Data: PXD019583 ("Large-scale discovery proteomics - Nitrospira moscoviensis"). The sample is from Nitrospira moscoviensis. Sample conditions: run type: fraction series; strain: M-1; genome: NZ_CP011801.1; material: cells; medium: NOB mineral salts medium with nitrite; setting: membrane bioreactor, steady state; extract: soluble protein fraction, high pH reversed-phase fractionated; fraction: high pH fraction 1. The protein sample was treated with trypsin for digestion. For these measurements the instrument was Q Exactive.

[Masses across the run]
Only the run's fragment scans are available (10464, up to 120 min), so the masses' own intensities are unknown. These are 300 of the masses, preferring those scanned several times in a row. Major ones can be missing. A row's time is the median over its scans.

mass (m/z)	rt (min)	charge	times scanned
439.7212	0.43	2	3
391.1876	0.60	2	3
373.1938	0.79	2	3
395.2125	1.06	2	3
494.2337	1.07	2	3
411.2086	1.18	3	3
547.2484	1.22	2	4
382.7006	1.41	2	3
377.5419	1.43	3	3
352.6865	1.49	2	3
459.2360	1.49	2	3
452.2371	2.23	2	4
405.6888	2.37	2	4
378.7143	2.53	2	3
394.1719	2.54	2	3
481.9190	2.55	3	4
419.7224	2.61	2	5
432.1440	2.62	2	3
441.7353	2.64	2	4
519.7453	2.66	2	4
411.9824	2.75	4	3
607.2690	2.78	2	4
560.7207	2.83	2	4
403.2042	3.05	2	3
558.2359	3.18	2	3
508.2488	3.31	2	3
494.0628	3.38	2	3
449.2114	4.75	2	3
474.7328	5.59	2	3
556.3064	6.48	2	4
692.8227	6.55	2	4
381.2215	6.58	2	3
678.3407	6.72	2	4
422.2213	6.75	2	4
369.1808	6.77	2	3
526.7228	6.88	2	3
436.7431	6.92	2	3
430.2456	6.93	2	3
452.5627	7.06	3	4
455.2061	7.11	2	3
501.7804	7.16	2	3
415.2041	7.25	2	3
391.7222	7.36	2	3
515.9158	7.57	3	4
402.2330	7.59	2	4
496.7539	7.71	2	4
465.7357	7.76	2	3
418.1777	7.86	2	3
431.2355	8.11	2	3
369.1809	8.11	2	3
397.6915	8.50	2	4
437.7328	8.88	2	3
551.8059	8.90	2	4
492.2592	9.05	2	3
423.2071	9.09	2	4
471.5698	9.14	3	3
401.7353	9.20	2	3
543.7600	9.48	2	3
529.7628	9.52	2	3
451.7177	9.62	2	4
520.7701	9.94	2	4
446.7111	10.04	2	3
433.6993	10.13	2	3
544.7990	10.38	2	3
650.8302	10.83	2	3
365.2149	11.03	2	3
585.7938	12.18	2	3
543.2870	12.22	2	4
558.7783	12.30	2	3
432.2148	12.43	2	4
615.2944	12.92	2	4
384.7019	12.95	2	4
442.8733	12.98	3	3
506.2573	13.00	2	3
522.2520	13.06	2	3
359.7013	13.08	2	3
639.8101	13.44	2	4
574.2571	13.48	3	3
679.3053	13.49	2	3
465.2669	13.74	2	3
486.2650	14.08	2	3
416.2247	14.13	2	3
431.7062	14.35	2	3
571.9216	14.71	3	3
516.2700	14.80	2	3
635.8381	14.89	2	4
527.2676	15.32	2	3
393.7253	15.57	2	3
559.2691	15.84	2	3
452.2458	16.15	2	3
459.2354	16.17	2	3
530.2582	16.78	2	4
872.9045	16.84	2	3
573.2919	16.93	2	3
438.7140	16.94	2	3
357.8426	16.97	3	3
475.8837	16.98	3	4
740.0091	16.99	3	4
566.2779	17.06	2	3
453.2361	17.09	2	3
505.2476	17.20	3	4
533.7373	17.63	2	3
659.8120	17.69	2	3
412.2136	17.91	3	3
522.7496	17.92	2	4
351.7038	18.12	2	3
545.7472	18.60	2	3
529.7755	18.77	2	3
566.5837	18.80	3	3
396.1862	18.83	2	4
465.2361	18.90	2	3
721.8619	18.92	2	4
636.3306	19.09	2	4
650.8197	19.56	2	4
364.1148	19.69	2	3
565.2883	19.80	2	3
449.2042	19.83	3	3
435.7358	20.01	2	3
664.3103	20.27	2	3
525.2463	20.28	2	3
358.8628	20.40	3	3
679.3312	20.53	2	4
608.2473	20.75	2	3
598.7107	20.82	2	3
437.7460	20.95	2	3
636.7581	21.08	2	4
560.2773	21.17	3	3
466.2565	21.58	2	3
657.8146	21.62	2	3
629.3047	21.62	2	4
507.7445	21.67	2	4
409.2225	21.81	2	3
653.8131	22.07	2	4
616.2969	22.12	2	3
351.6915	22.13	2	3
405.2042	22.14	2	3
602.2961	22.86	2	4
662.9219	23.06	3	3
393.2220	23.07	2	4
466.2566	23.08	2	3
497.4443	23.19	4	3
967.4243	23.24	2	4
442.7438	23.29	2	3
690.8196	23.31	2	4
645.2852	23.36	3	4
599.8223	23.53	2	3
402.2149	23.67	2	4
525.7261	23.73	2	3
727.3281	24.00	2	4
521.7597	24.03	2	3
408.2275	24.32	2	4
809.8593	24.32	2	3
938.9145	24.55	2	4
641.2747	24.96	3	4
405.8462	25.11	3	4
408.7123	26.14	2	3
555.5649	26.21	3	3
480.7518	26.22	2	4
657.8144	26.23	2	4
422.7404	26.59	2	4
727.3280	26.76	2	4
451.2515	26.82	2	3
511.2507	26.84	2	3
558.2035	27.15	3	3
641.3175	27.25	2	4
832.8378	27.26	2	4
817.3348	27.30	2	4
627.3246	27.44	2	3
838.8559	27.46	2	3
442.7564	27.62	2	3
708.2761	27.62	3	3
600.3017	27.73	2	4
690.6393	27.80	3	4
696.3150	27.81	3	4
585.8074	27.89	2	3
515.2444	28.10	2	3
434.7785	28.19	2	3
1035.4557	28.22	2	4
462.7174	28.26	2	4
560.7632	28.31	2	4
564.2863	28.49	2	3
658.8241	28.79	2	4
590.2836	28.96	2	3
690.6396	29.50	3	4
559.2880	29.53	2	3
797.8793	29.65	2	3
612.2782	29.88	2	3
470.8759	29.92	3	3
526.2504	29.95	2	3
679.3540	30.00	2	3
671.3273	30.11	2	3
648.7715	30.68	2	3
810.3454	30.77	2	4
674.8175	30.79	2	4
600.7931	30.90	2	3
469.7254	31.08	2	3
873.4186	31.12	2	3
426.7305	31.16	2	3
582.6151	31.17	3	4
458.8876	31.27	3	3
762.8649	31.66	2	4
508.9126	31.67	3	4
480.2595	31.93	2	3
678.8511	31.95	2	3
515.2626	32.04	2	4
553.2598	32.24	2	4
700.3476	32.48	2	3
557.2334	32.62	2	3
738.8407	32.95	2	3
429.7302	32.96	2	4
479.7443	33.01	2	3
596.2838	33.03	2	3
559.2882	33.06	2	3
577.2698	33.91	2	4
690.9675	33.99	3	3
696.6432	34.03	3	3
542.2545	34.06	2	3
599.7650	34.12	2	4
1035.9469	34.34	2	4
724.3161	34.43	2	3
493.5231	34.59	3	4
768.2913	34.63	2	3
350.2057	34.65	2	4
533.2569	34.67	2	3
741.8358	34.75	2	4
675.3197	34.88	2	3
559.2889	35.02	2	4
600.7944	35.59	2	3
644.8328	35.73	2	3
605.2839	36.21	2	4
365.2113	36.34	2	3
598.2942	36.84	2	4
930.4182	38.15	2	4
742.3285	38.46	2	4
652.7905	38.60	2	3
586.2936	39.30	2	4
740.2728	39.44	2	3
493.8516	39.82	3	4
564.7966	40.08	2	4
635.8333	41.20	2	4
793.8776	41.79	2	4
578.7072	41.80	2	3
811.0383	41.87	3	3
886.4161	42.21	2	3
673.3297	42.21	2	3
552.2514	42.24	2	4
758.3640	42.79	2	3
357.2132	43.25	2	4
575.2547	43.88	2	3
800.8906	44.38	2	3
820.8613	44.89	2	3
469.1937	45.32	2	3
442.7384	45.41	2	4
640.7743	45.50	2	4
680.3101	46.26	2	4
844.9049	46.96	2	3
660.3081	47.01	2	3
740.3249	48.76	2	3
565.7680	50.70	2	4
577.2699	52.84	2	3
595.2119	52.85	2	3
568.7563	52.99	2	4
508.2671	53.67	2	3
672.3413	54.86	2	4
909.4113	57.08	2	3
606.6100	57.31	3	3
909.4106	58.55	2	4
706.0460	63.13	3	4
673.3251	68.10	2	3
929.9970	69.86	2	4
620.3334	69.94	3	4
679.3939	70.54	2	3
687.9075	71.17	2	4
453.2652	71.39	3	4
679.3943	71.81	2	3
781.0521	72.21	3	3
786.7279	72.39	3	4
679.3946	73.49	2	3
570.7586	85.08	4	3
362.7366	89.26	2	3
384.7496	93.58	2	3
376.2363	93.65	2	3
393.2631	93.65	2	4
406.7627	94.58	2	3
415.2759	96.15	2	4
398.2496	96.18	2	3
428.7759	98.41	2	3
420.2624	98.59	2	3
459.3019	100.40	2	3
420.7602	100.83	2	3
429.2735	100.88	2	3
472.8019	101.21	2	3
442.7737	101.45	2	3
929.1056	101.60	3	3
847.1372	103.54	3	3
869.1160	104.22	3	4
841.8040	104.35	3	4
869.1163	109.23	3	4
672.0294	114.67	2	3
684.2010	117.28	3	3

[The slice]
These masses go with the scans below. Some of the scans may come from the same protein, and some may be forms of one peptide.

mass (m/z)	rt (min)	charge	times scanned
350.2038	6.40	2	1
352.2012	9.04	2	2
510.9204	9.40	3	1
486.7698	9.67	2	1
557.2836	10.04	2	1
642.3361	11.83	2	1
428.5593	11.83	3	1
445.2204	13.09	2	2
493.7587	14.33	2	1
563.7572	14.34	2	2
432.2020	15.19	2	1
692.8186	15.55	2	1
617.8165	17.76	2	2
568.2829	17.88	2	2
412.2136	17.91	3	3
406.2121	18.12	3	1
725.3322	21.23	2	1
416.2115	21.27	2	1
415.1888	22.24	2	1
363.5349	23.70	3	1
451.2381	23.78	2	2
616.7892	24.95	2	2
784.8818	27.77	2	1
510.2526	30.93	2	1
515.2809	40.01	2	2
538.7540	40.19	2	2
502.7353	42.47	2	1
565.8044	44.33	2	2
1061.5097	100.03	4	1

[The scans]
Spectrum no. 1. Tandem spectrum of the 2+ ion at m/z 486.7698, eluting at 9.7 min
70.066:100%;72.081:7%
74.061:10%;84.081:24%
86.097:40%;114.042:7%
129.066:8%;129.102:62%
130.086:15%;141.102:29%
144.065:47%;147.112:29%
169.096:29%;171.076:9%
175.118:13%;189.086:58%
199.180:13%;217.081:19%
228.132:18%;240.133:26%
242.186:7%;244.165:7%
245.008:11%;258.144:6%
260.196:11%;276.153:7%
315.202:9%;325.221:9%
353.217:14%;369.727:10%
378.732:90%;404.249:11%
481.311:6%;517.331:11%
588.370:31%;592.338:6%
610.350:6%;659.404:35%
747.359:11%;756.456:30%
Proposed sequence: DTPAALKEK
Match probability: 99%
Competing matches: -
Protein: Molybdopterin molybdenumtransferase (moeA, A0A0K2GGH8)
Peak assignments: 70.066 = Imm-P | 74.061 = Imm-T | 84.081 = Imm-K-NH3 | 86.097 = Imm-L/I | 129.102 = y1-H2O | 130.086 = y1-NH3 | 141.102 = internal PA-CO | 147.112 = y1 | 169.096 = internal PA | 189.086 = a2 | 217.081 = b2 | 240.133 = internal PAA | 242.186 = internal LK | 258.144 = y2-H2O | 276.153 = y2 | 353.217 = internal PAAL | 369.727 = y7-H2O++ | 378.732 = y7++ | 404.249 = y3 | 481.311 = internal PAALK | 517.331 = y4 | 588.370 = y5 | 610.350 = internal PAALKE | 659.404 = y6 | 756.456 = y7

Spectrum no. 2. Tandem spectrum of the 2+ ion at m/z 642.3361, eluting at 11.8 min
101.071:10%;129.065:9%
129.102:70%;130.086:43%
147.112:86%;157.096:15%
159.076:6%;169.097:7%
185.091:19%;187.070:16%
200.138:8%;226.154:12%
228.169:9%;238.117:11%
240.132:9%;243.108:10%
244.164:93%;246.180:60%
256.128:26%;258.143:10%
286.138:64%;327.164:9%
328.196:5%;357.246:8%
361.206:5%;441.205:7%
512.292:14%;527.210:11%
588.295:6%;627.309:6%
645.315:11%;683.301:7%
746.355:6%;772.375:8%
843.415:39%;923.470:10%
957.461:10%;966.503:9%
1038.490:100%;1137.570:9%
Proposed sequence: GANIRPQGEDVK
Match probability: 99%
Competing matches: -
Protein: Molybdopterin molybdenumtransferase (moeA, A0A0K2GGH8)
Peak assignments: 101.071 = a2 | 129.065 = b2 | 129.102 = y1-H2O | 130.086 = y1-NH3 | 147.112 = y1 | 159.076 = internal GE-CO | 187.070 = internal GE | 228.169 = y2-H2O | 243.108 = b3 | 246.180 = y2 | 361.206 = y3 | 512.292 = b5 | 527.210 = internal PQGED | 772.375 = y7 | 923.470 = b9 | 1038.490 = b10 | 1137.570 = b11
Likely co-fragmented peptide: SPAANPTGPASGEK/2 at m/z 642.31, with 185.091 = b2 | 256.128 = b3 | 327.164 = b4 | 441.205 = b5 | 588.295 = y6 | 645.315 = y7 | 843.415 = y9 | 957.461 = y10

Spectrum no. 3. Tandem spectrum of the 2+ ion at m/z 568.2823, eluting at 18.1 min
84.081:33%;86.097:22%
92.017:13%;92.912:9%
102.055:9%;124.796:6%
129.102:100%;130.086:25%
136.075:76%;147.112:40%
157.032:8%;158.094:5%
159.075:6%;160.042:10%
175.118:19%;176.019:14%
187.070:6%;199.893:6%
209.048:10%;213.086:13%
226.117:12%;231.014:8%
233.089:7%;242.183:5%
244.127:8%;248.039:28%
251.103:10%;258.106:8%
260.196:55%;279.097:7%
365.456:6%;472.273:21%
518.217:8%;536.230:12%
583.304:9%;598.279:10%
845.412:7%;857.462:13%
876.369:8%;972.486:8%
Proposed sequence: YDKEQPDLK
Match probability: 99%
Competing matches: -
Protein: Plastocyanin-like domain-containing protein (NITMOv2_3660, A0A0K2GHG0)
Peak assignments: 84.081 = Imm-K-NH3 | 86.097 = Imm-L/I | 102.055 = Imm-E | 129.102 = y1-H2O | 130.086 = y1-NH3 | 136.075 = Imm-Y | 147.112 = y1 | 213.086 = internal PD | 226.117 = internal QP | 242.183 = y2-H2O | 244.127 = internal DK | 251.103 = a2 | 258.106 = internal EQ | 260.196 = y2 | 279.097 = b2 | 472.273 = y4 | 518.217 = b4-H2O | 536.230 = b4 | 583.304 = y5-NH3 | 857.462 = y7 | 876.369 = b7 | 972.486 = y8

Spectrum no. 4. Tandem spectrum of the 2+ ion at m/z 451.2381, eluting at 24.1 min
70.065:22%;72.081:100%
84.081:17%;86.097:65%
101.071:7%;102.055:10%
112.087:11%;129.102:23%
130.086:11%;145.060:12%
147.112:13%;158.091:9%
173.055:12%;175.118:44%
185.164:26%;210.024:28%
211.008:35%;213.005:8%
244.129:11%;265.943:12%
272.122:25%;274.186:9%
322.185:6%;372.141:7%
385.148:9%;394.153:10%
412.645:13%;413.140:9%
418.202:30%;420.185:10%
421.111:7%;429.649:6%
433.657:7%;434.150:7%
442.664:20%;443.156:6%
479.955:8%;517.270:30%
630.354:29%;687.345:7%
Proposed sequence: DGVLVAGDR
Match probability: 99%
Competing matches: -
Protein: Putative Proteasome, beta subunit (NITMOv2_0803, A0A0K2G8F0)
Peak assignments: 72.081 = Imm-V | 86.097 = Imm-L/I | 112.087 = Imm-R-NH3 | 145.060 = a2 | 158.091 = y1-NH3 | 173.055 = b2 | 175.118 = y1 | 244.129 = a3 | 272.122 = b3 | 418.202 = y4 | 517.270 = y5 | 630.354 = y6

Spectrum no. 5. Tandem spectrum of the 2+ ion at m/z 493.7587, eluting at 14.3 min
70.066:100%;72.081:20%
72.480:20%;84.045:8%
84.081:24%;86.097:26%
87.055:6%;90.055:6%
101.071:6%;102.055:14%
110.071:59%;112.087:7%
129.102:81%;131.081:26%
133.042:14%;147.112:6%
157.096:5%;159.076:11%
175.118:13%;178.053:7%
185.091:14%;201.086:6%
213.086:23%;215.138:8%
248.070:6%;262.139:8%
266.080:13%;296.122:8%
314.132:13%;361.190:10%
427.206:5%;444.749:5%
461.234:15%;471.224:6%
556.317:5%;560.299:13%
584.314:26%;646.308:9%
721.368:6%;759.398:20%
Proposed sequence: PDTIVAQDK
Match probability: 99%
Competing matches: -
Protein: Plastocyanin-like domain-containing protein (NITMOv2_3660, A0A0K2GHG0)
Peak assignments: 70.066 = Imm-P | 72.081 = Imm-V | 84.045 = Imm-Q-NH3 | 84.081 = Imm-K-NH3 | 86.097 = Imm-L/I | 101.071 = Imm-Q | 129.102 = y1-H2O | 147.112 = y1 | 185.091 = a2 | 213.086 = b2 | 262.139 = y2 | 296.122 = b3-H2O | 314.132 = b3 | 461.234 = y4 | 560.299 = y5

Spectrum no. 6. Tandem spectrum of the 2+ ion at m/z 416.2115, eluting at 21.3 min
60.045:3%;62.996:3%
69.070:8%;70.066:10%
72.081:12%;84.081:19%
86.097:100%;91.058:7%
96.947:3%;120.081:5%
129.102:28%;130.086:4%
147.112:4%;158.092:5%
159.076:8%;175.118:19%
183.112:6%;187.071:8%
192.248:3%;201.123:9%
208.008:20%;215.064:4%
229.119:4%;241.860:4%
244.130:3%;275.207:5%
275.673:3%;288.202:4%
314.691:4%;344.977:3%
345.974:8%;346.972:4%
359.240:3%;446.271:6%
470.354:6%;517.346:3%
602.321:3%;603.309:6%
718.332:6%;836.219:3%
Proposed sequence: IDEDLAR
Match probability: 90%
Competing matches: -
Protein: D-xylulose 5-phosphate/D-fructose 6-phosphate phosphoketolase (xfp, A0A0K2GDM8)
Peak assignments: 86.097 = Imm-L/I | 158.092 = y1-NH3 | 175.118 = y1 | 201.123 = a2 | 229.119 = b2 | 359.240 = y3 | 603.309 = y5 | 718.332 = y6

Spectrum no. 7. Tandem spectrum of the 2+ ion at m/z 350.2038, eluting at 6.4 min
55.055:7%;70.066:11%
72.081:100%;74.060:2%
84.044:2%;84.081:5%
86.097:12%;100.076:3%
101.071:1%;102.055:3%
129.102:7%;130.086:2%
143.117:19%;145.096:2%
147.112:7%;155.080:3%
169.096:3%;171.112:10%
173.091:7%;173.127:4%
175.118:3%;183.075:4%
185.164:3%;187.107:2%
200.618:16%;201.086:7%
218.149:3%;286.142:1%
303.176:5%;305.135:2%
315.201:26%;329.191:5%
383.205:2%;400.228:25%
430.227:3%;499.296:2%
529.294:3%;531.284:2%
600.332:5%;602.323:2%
Proposed sequence: VAVDPAK
Match probability: 99%
Competing matches: -
Protein: 2Fe-2S ferredoxin (fdxB, A0A0K2GI98)
Peak assignments: 70.066 = Imm-P | 72.081 = Imm-V | 84.081 = Imm-K-NH3 | 129.102 = y1-H2O | 130.086 = y1-NH3 | 143.117 = a2 | 147.112 = y1 | 169.096 = internal PA | 171.112 = b2 | 218.149 = y2 | 315.201 = y3 | 430.227 = y4 | 529.294 = y5 | 600.332 = y6

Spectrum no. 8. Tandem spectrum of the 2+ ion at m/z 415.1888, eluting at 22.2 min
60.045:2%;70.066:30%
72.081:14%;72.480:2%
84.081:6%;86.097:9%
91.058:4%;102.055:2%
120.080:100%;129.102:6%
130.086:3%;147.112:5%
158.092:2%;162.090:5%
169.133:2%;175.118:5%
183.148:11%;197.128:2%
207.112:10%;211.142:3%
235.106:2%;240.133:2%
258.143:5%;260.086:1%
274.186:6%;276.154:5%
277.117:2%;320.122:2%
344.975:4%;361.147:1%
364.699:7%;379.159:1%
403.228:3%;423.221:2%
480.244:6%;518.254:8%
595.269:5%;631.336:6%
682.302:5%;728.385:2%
Proposed sequence: FSN[Deamidated]GFEK
Match probability: 99%
Competing matches: -
Protein: 2-oxoacid:ferredoxin oxidoreductase, beta subunit (forB, A0A0K2G8D4)
Peak assignments: 60.045 = Imm-S | 84.081 = Imm-K-NH3 | 102.055 = Imm-E | 120.080 = Imm-F | 129.102 = y1-H2O | 130.086 = y1-NH3 | 147.112 = y1 | 207.112 = a2 | 235.106 = b2 | 258.143 = y2-H2O | 260.086 = internal SN[Deamidated]G | 276.154 = y2 | 277.117 = internal FE | 320.122 = internal N[Deamidated]GF | 423.221 = y3 | 480.244 = y4 | 595.269 = y5 | 682.302 = y6

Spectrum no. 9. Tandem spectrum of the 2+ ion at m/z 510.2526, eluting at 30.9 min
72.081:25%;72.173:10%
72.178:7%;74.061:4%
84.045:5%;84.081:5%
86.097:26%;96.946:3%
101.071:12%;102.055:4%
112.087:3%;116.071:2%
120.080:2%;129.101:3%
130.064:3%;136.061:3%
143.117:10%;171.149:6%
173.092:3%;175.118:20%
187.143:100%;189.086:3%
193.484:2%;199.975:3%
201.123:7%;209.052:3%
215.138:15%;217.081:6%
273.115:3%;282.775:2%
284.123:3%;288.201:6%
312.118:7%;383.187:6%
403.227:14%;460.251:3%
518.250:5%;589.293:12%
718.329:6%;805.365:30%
Proposed sequence: TLSEADLDR
Match probability: 99%
Competing matches: -
Protein: Octaprenyl-diphosphate synthase (ispB, A0A0K2GGN4)
Peak assignments: 74.061 = a1 | 84.045 = Imm-E-H2O | 86.097 = Imm-L/I | 102.055 = Imm-E | 112.087 = Imm-R-NH3 | 175.118 = y1 | 187.143 = a2 | 189.086 = internal SE-CO | 201.123 = internal LS | 215.138 = b2 | 217.081 = internal SE | 273.115 = y2-NH3 | 403.227 = y3 | 518.250 = y4 | 589.293 = y5 | 718.329 = y6 | 805.365 = y7

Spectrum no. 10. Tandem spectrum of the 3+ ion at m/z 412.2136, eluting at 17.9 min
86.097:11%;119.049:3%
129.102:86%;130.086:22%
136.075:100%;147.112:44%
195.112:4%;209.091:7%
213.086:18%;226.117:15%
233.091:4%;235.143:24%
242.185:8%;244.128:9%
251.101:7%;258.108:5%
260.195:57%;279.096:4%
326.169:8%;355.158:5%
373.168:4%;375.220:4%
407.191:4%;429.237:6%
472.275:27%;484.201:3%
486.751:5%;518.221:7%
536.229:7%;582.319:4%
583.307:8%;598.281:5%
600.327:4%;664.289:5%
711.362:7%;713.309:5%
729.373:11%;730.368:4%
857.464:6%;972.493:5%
Relative to scan 3, the neutral mass is about 99.07 Da heavier. Recurring here: scan 3's y1, y2, y4, y7 and y8.
Proposed sequence: VYDKEQPDLK
Match probability: 99%
Competing matches: -
Protein: Plastocyanin-like domain-containing protein (NITMOv2_3660, A0A0K2GHG0)
Peak assignments: 86.097 = Imm-L/I | 129.102 = y1-H2O | 130.086 = y1-NH3 | 136.075 = Imm-Y | 147.112 = y1 | 213.086 = internal PD | 226.117 = internal QP | 235.143 = a2 | 242.185 = y2-H2O | 244.128 = internal DK | 251.101 = internal YD-CO | 258.108 = internal EQ | 260.195 = y2 | 279.096 = internal YD | 326.169 = internal PDL | 355.158 = internal EQP | 373.168 = internal DKE | 375.220 = y3 | 407.191 = internal YDK | 429.237 = y7++ | 472.275 = y4 | 486.751 = y8++ | 536.229 = internal YDKE | 582.319 = y5-H2O | 583.307 = y5-NH3 | 600.327 = y5 | 711.362 = y6-H2O | 729.373 = y6 | 857.464 = y7 | 972.493 = y8

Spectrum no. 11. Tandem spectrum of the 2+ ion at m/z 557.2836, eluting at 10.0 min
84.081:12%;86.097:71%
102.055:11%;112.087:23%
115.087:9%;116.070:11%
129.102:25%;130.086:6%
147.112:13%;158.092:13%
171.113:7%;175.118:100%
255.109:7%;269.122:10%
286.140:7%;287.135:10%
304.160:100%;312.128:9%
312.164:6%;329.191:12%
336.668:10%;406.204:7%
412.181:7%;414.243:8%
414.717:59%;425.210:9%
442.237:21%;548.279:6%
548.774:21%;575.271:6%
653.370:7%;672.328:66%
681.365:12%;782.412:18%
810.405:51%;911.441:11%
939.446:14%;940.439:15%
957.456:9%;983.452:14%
Proposed sequence: LGDRPAAEER
Match probability: 99%
Competing matches: -
Protein: Uncharacterized protein (NITMOv2_0478, A0A0K2G7U1)
Peak assignments: 86.097 = Imm-L/I | 102.055 = Imm-E | 112.087 = Imm-R-NH3 | 158.092 = y1-NH3 | 171.113 = b2 | 175.118 = y1 | 286.140 = b3 | 287.135 = y2-NH3 | 304.160 = y2 | 336.668 = y6++ | 406.204 = y7-NH3++ | 414.243 = a4 | 414.717 = y7++ | 425.210 = b4-NH3 | 442.237 = b4 | 548.279 = precursor-H2O++ | 548.774 = precursor-NH3++ | 575.271 = y5 | 653.370 = a7 | 672.328 = y6 | 681.365 = b7 | 782.412 = a8 | 810.405 = b8 | 939.446 = b9 | 983.452 = y9-NH3

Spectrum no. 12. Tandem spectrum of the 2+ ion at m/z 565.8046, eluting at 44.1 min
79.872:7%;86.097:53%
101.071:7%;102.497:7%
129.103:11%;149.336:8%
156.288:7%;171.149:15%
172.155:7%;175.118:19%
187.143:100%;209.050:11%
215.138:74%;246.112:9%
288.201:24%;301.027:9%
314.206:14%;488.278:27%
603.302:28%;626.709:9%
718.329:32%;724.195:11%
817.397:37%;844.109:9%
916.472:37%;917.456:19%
Proposed sequence: TLVVDDAEIR
Match probability: 99%
Competing matches: -
Protein: Cell shape-determining protein MreB (mreB, A0A0K2G8L5)
Peak assignments: 86.097 = Imm-L/I | 175.118 = y1 | 187.143 = a2 | 215.138 = b2 | 288.201 = y2 | 314.206 = b3 | 488.278 = y4 | 603.302 = y5 | 718.329 = y6 | 817.397 = y7 | 916.472 = y8

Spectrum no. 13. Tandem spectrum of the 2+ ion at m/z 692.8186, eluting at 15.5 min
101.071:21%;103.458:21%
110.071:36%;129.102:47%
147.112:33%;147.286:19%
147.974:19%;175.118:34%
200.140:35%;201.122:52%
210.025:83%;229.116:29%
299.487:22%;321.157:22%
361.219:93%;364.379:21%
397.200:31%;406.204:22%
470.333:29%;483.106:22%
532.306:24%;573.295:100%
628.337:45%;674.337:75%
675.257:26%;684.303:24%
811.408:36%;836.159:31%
Proposed sequence: VEDTEHTPDSVR
Match probability: 99%
Competing matches: -
Protein: Molybdopterin molybdenumtransferase (moeA, A0A0K2GGH8)
Peak assignments: 110.071 = Imm-H | 175.118 = y1 | 201.122 = a2 | 229.116 = b2 | 361.219 = y3 | 397.200 = y7-H2O++ | 406.204 = y7++ | 573.295 = y5 | 674.337 = y6 | 684.303 = precursor-NH3++ | 811.408 = y7

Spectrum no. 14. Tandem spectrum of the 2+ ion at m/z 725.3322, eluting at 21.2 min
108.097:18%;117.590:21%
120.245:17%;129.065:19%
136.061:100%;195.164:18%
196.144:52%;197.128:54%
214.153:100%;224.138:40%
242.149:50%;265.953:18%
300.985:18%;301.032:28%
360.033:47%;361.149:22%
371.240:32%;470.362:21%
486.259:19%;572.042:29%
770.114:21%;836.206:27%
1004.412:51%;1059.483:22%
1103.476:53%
Proposed sequence: not identified

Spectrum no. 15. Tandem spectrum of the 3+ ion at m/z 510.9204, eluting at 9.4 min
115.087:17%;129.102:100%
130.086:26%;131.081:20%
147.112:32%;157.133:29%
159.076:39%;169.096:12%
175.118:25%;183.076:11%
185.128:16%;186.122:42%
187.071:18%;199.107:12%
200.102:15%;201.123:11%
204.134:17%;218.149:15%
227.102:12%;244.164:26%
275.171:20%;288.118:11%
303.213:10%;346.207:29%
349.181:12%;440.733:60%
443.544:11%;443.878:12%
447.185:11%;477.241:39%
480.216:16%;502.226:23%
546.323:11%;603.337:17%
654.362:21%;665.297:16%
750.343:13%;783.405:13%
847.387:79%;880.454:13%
Proposed sequence: IAQGEGKPTGN[Deamidated]QSSR
Match probability: 80%
Competing matches: -
Protein: Sulfatase-modifying factor enzyme-like domain-containing protein (NITMOv2_3646, A0A0K2GGF1), if the peptide is right
Peak assignments: 157.133 = a2 | 175.118 = y1 | 185.128 = b2 | 349.181 = y3 | 477.241 = y4 | 665.297 = y13-NH3++ | 750.343 = y7 | 847.387 = y8

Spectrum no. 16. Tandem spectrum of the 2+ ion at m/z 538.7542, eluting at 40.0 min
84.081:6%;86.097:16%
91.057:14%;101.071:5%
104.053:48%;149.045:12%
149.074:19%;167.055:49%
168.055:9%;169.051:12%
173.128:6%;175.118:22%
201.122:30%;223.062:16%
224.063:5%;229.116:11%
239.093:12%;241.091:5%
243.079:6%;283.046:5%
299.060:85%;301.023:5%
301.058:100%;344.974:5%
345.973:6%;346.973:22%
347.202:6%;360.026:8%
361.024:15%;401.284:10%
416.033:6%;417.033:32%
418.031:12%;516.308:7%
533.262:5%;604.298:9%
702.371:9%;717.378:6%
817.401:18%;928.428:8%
Proposed sequence: MQDADDILR
Match probability: 99%
Competing matches: -
Protein: Uncharacterized protein (NITMOv2_1642, A0A088N9J8)
Peak assignments: 86.097 = Imm-L/I | 101.071 = Imm-Q | 104.053 = Imm-M | 175.118 = y1 | 243.079 = b2-NH3 | 401.284 = y3 | 516.308 = y4 | 702.371 = y6 | 817.401 = y7 | 928.428 = y8-NH3

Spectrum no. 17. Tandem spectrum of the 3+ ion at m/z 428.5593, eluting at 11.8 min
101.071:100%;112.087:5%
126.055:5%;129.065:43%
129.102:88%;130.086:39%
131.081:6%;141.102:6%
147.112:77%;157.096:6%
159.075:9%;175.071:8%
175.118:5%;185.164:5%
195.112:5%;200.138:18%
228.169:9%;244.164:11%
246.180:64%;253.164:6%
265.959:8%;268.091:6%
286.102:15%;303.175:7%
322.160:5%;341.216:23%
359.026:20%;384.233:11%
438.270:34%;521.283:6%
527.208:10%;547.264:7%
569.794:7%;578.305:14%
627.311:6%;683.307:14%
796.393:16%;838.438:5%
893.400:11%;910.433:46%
The same neutral mass as scan 2, in a different charge state and at about the same time. Recurring here: that scan's b2, y1 and y2.
Proposed sequence: GANIRPQGEDVK
Match probability: 90%
Competing matches: -
Protein: Molybdopterin molybdenumtransferase (moeA, A0A0K2GGH8)
Peak assignments: 101.071 = a2 | 112.087 = Imm-R-NH3 | 129.065 = b2 | 129.102 = y1-H2O | 130.086 = y1-NH3 | 147.112 = y1 | 228.169 = y2-H2O | 246.180 = y2 | 384.233 = internal NIR | 521.283 = y9++ | 527.208 = internal PQGED | 547.264 = y5 | 569.794 = y10-NH3++ | 578.305 = y10++

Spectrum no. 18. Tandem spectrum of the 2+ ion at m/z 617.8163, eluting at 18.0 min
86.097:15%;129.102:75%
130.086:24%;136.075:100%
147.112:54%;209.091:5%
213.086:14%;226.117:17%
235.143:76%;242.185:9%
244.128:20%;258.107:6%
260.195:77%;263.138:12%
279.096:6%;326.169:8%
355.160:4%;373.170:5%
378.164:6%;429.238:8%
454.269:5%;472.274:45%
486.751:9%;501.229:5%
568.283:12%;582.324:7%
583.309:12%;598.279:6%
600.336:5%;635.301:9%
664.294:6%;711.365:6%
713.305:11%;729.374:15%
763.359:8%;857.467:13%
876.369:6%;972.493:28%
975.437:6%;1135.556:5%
The same neutral mass as scan 10, in a different charge state and at about the same time. Shared peaks include scan 10's y2, y4, y5, y6, y7, y7++, y8 and y8++.
Proposed sequence: VYDKEQPDLK
Match probability: 99%
Competing matches: -
Protein: Plastocyanin-like domain-containing protein (NITMOv2_3660, A0A0K2GHG0)
Peak assignments: 86.097 = Imm-L/I | 129.102 = y1-H2O | 130.086 = y1-NH3 | 136.075 = Imm-Y | 147.112 = y1 | 213.086 = internal PD | 226.117 = internal QP | 235.143 = a2 | 242.185 = y2-H2O | 244.128 = internal DK | 258.107 = internal EQ | 260.195 = y2 | 263.138 = b2 | 279.096 = internal YD | 326.169 = internal PDL | 355.160 = internal EQP | 373.170 = internal DKE | 378.164 = b3 | 429.238 = y7++ | 454.269 = y4-H2O | 472.274 = y4 | 486.751 = y8++ | 501.229 = internal DKEQ | 568.283 = y9++ | 582.324 = y5-H2O | 583.309 = y5-NH3 | 600.336 = y5 | 635.301 = b5 | 711.365 = y6-H2O | 729.374 = y6 | 763.359 = b6 | 857.467 = y7 | 972.493 = y8 | 975.437 = b8 | 1135.556 = y9

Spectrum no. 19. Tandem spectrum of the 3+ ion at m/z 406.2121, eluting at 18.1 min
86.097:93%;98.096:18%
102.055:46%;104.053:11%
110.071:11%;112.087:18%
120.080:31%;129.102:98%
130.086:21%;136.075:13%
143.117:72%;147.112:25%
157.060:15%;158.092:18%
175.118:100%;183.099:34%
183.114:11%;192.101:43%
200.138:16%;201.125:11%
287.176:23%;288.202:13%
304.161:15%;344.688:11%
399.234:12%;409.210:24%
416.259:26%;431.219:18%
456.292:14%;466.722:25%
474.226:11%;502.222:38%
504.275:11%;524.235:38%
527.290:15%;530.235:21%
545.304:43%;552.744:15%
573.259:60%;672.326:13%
Proposed sequence: TRDEAVEQLR
Match probability: 99%
Competing matches: -
Protein: Type IV pilus biogenesis protein PilC (pilC, A0A0K2G7Z0)
Peak assignments: 86.097 = Imm-L/I | 102.055 = Imm-E | 112.087 = Imm-R-NH3 | 158.092 = y1-NH3 | 175.118 = y1 | 288.202 = y2 | 399.234 = y3-NH3 | 416.259 = y3 | 474.226 = a4 | 502.222 = b4 | 527.290 = y4-H2O | 545.304 = y4 | 573.259 = b5 | 672.326 = b6

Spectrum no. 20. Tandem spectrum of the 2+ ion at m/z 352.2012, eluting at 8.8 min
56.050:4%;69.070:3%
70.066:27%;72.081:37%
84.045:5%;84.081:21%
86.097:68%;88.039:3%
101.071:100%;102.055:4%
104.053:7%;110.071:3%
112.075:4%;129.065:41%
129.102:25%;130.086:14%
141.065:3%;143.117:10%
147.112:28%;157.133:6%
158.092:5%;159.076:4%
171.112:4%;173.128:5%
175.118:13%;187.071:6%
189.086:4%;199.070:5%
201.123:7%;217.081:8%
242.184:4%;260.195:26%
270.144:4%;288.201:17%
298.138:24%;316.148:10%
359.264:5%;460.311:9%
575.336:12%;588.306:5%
Proposed sequence: GADTVLK
Match probability: 90%
Competing matches: -
Protein: Molybdopterin molybdenumtransferase (moeA, A0A0K2GGH8)
Peak assignments: 72.081 = Imm-V | 84.081 = Imm-K-NH3 | 86.097 = Imm-L/I | 88.039 = Imm-D | 101.071 = a2 | 129.065 = b2 | 129.102 = y1-H2O | 130.086 = y1-NH3 | 147.112 = y1 | 159.076 = internal AD-CO | 173.128 = internal TV-CO | 187.071 = internal AD | 189.086 = internal DT-CO | 199.070 = internal DT-H2O | 201.123 = internal TV | 217.081 = internal DT | 242.184 = y2-H2O | 260.195 = y2 | 298.138 = internal DTV-H2O | 316.148 = internal DTV | 359.264 = y3 | 460.311 = y4 | 575.336 = y5

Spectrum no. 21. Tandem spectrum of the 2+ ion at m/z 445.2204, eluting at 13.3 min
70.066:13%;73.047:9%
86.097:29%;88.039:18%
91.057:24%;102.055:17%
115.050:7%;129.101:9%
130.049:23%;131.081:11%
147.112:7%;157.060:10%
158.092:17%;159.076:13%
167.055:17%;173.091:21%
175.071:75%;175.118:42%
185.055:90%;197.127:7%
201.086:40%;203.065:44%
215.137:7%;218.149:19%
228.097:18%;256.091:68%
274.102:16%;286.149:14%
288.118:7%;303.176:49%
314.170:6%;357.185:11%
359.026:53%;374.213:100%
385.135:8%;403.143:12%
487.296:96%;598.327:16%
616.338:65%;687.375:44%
Proposed sequence: DSAELAGAR
Match probability: 99%
Competing matches: -
Protein: Cell shape-determining protein MreB (mreB, A0A0K2G8L5)
Peak assignments: 86.097 = Imm-L/I | 88.039 = a1 | 102.055 = Imm-E | 131.081 = internal SA-CO | 158.092 = y1-NH3 | 159.076 = internal SA | 173.091 = internal AE-CO | 175.071 = a2 | 175.118 = y1 | 185.055 = b2-H2O | 201.086 = internal AE | 203.065 = b2 | 256.091 = b3-H2O | 274.102 = b3 | 286.149 = y3-NH3 | 288.118 = internal SAE | 303.176 = y3 | 314.170 = internal AEL | 357.185 = y4-NH3 | 374.213 = y4 | 385.135 = b4-H2O | 403.143 = b4 | 487.296 = y5 | 598.327 = y6-H2O | 616.338 = y6 | 687.375 = y7

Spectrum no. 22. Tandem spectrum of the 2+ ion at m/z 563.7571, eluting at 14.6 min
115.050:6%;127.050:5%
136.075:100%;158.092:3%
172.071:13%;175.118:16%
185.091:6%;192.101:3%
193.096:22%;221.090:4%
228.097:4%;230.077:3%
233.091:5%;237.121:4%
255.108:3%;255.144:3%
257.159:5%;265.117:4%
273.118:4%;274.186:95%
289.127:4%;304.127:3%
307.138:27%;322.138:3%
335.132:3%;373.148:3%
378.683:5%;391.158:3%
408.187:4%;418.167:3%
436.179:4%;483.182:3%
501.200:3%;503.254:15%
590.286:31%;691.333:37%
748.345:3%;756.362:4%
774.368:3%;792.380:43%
Proposed sequence: GGGYTTSGGDVR
Match probability: 99%
Competing matches: -
Protein: Sulfatase-modifying factor enzyme-like domain-containing protein (NITMOv2_3646, A0A0K2GGF1)
Peak assignments: 115.050 = b2 | 136.075 = Imm-Y | 158.092 = y1-NH3 | 172.071 = b3 | 175.118 = y1 | 193.096 = internal GY-CO | 221.090 = internal GY | 230.077 = internal GGD | 237.121 = internal YT-CO | 257.159 = y2-NH3 | 265.117 = internal YT | 274.186 = y2 | 304.127 = internal GYT-H2O | 307.138 = a4 | 322.138 = internal GYT | 335.132 = b4 | 408.187 = a5 | 418.167 = b5-H2O | 436.179 = b5 | 503.254 = y5 | 590.286 = y6 | 691.333 = y7 | 774.368 = y8-H2O | 792.380 = y8

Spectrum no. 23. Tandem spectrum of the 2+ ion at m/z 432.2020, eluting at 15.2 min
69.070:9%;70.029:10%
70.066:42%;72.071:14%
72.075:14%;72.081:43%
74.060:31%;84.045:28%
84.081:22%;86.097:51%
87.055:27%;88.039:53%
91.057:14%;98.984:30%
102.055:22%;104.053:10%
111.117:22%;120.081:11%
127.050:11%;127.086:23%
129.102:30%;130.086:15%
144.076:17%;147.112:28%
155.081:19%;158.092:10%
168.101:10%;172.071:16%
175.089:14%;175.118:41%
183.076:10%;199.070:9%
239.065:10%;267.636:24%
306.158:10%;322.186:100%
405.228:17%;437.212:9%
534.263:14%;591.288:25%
Proposed sequence: NGTGPDFR
Match probability: 99%
Competing matches: -
Protein: Plastocyanin-like domain-containing protein (NITMOv2_3660, A0A0K2GHG0)
Peak assignments: 70.066 = Imm-P | 74.060 = Imm-T | 87.055 = a1 | 88.039 = Imm-D | 120.081 = Imm-F | 144.076 = a2 | 158.092 = y1-NH3 | 172.071 = b2 | 175.118 = y1 | 267.636 = y4++ | 322.186 = y2 | 437.212 = y3 | 534.263 = y4 | 591.288 = y5

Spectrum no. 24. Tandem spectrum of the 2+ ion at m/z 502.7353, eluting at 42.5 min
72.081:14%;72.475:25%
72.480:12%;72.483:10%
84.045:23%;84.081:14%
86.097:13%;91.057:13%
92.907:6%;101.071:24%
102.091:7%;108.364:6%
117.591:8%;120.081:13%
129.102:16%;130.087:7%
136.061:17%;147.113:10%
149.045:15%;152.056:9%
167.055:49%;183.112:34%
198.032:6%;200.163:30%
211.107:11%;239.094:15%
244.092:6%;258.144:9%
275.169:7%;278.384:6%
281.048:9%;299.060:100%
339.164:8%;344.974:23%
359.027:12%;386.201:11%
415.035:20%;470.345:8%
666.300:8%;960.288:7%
Proposed sequence: [Gln->pyro-Glu]-QVQDFEQK
Match probability: 98%
Competing matches: -
Protein: Putative Type IV pilus biogenesis protein PilN (NITMOv2_1243, A0A0K2G9M4)
Peak assignments: 72.081 = Imm-V | 84.045 = a1 | 84.081 = Imm-K-NH3 | 101.071 = Imm-Q | 120.081 = Imm-F | 129.102 = y1-H2O | 130.087 = y1-NH3 | 147.113 = y1 | 183.112 = a2 | 211.107 = b2 | 258.144 = y2-NH3 | 275.169 = y2 | 339.164 = b3 | 386.201 = y3-H2O | 666.300 = y5

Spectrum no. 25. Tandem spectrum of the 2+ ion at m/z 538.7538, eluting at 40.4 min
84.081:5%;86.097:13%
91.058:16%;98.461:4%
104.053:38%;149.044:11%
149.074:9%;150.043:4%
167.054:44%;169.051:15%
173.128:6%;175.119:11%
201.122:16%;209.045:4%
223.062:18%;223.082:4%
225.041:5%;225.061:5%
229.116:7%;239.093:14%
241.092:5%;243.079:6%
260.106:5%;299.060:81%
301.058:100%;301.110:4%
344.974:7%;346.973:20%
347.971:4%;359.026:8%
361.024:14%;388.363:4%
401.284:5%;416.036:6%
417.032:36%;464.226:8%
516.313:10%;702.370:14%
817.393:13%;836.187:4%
The same precursor as scan 16 and at about the same time. Recurring here: that scan's y1, y3, y4, y6 and y7.
Proposed sequence: MQDADDILR
Match probability: 99%
Competing matches: -
Protein: Uncharacterized protein (NITMOv2_1642, A0A088N9J8)
Peak assignments: 86.097 = Imm-L/I | 104.053 = Imm-M | 175.119 = y1 | 243.079 = b2-NH3 | 260.106 = b2 | 401.284 = y3 | 464.226 = y8-H2O++ | 516.313 = y4 | 702.370 = y6 | 817.393 = y7

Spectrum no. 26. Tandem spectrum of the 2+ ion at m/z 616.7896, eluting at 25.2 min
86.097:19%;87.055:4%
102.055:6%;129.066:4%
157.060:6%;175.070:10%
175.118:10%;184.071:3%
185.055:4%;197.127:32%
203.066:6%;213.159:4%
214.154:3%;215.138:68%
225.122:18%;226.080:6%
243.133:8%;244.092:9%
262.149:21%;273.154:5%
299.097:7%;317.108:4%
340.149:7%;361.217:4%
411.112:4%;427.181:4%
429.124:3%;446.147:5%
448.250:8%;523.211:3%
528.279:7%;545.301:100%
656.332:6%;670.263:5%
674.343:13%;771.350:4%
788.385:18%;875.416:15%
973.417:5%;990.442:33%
Proposed sequence: no peptide assigned

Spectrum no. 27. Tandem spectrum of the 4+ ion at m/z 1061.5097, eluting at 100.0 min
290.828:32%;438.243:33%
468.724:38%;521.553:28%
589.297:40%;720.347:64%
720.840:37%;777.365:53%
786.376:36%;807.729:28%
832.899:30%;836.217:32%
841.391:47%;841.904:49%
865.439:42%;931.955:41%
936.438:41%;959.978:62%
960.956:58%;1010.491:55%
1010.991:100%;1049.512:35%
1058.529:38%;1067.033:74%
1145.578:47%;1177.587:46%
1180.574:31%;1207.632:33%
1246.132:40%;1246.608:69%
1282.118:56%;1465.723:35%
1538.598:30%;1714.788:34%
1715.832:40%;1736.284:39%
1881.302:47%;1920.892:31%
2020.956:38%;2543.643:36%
Proposed sequence: INTHWHFLQFDNQASDGVITGFSYEQSVRPFTMLEK
Match probability: 90%
Competing matches: -
Protein: Plastocyanin-like domain-containing protein (NITMOv2_3660, A0A0K2GHG0)
Peak assignments: 468.724 = b7++ | 589.297 = b9++ | 720.347 = b11++ | 777.365 = b12++ | 832.899 = b13-NH3++ | 841.391 = b13++ | 865.439 = y7 | 936.438 = b7 | 959.978 = y16++ | 1010.491 = y17++ | 1010.991 = y17++ iso1 | 1049.512 = b8 | 1058.529 = y18-NH3++ | 1067.033 = y18++ | 1177.587 = b9 | 1207.632 = y10 | 1246.132 = y22++

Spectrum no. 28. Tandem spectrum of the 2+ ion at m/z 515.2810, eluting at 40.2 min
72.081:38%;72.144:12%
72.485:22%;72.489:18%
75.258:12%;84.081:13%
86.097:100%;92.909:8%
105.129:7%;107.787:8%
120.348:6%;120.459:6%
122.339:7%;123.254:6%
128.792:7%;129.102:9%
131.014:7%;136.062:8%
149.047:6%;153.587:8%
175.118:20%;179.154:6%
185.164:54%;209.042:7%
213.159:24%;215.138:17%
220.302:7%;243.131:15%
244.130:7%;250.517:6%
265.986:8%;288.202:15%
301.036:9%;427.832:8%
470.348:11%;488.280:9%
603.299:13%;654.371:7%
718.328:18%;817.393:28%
Against scan 12, the neutral mass is about 101.05 Da lighter. The peaks in common include that scan's y1, y2, y4, y6 and y7. Shifted by that mass: scan 12's b3 to 213.159 (b2 here).
Proposed sequence: LVVDDAEIR
Match probability: 99%
Competing matches: -
Protein: Cell shape-determining protein MreB (mreB, A0A0K2G8L5)
Peak assignments: 72.081 = Imm-V | 86.097 = Imm-L/I | 175.118 = y1 | 185.164 = a2 | 213.159 = b2 | 215.138 = internal EI-CO | 243.131 = internal EI | 288.202 = y2 | 488.280 = y4 | 718.328 = y6 | 817.393 = y7

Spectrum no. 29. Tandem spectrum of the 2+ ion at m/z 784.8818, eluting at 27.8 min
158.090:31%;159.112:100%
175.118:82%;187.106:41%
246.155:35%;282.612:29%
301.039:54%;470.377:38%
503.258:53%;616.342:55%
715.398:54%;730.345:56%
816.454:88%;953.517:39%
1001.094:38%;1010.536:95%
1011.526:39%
Proposed sequence: SVENEGHTVLAQER
Match probability: 99%
Competing matches: -
Protein: Putative Sulfurtransferase TusA (Modular protein) (NITMOv2_1769, A0A0K2GBE1)
Peak assignments: 158.090 = y1-NH3 | 159.112 = a2 | 175.118 = y1 | 187.106 = b2 | 503.258 = y4 | 616.342 = y5 | 715.398 = y6 | 816.454 = y7 | 953.517 = y8 | 1010.536 = y9

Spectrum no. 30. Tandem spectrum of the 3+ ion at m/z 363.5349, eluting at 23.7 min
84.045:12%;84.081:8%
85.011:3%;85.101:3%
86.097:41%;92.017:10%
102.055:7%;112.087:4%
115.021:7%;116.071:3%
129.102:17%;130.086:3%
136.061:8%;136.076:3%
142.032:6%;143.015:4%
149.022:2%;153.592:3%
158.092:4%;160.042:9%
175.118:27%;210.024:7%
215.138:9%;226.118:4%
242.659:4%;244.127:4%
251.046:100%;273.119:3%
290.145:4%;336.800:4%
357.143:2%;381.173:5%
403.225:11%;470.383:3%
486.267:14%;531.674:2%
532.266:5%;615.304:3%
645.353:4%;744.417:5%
Proposed sequence: TDKVLEIDR
Match probability: 99%
Competing matches: -
Protein: Putative Proteasome, beta subunit (NITMOv2_0803, A0A0K2G8F0)
Peak assignments: 84.045 = Imm-E-H2O | 84.081 = Imm-K-NH3 | 86.097 = Imm-L/I | 102.055 = Imm-E | 112.087 = Imm-R-NH3 | 158.092 = y1-NH3 | 175.118 = y1 | 273.119 = y2-NH3 | 290.145 = y2 | 403.225 = y3 | 532.266 = y4 | 645.353 = y5 | 744.417 = y6

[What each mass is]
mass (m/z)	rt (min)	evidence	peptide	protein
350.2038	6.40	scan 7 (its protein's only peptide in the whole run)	VAVDPAK	fdxB (rests on one peptide)
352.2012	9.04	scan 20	GADTVLK	moeA
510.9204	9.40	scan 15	IAQGEGKPTGN[Deamidated]QSSR (uncertain)	Sulfatase-modifying factor enzyme-like domain-containing protein (A0A0K2GGF1), if the peptide is right
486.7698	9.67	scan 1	DTPAALKEK	moeA
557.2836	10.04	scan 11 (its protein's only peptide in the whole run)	LGDRPAAEER	Uncharacterized protein (A0A0K2G7U1) (rests on one peptide)
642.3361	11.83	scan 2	GANIRPQGEDVK	moeA
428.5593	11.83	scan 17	GANIRPQGEDVK	moeA
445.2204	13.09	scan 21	DSAELAGAR	mreB
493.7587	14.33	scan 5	PDTIVAQDK	Plastocyanin-like domain-containing protein (A0A0K2GHG0)
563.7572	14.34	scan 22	GGGYTTSGGDVR	Sulfatase-modifying factor enzyme-like domain-containing protein (A0A0K2GGF1)
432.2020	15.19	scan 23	NGTGPDFR	Plastocyanin-like domain-containing protein (A0A0K2GHG0)
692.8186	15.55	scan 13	VEDTEHTPDSVR	moeA
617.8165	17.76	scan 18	VYDKEQPDLK	Plastocyanin-like domain-containing protein (A0A0K2GHG0)
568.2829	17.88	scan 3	YDKEQPDLK	Plastocyanin-like domain-containing protein (A0A0K2GHG0)
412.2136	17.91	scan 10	VYDKEQPDLK	Plastocyanin-like domain-containing protein (A0A0K2GHG0)
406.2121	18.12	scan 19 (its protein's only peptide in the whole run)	TRDEAVEQLR	pilC (rests on one peptide)
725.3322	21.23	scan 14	unknown	-
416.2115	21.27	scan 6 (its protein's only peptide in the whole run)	IDEDLAR	xfp (rests on one peptide)
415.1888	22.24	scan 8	FSN[Deamidated]GFEK	forB
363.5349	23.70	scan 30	TDKVLEIDR	Putative Proteasome, beta subunit (A0A0K2G8F0)
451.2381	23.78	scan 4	DGVLVAGDR	Putative Proteasome, beta subunit (A0A0K2G8F0)
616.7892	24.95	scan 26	unknown	-
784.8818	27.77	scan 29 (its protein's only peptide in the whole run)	SVENEGHTVLAQER	Putative Sulfurtransferase TusA (Modular protein) (A0A0K2GBE1) (rests on one peptide)
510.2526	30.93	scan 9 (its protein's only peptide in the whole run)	TLSEADLDR	ispB (rests on one peptide)
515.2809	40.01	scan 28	LVVDDAEIR	mreB
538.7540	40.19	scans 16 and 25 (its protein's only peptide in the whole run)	MQDADDILR	Uncharacterized protein (A0A088N9J8) (rests on one peptide)
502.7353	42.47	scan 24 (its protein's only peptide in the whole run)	[Gln->pyro-Glu]-QVQDFEQK	Putative Type IV pilus biogenesis protein PilN (A0A0K2G9M4) (rests on one peptide)
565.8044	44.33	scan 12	TLVVDDAEIR	mreB
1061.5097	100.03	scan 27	INTHWHFLQFDNQASDGVITGFSYEQSVRPFTMLEK	Plastocyanin-like domain-containing protein (A0A0K2GHG0)

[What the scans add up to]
- Scans 1, 2, 13, 17 and 20: 4 peptides of Molybdopterin molybdenumtransferase (moeA, A0A0K2GGH8). These scans cover residues 115-133, 141-152 and 236-244 of its 432 residues.
- Scans 3, 5, 10, 18, 23 and 27: 5 peptides of Plastocyanin-like domain-containing protein (NITMOv2_3660, A0A0K2GHG0). These scans cover residues 253-261, 329-336, 813-848 and 1193-1202 of its 1614 residues.
- Scans 4 and 30: 2 peptides of Putative Proteasome, beta subunit (NITMOv2_0803, A0A0K2G8F0). These scans cover residues 43-51 and 64-72 of its 257 residues.
- Scans 12, 21 and 28: 3 peptides of Cell shape-determining protein MreB (mreB, A0A0K2G8L5). These scans cover residues 125-133 and 245-254 of its 349 residues.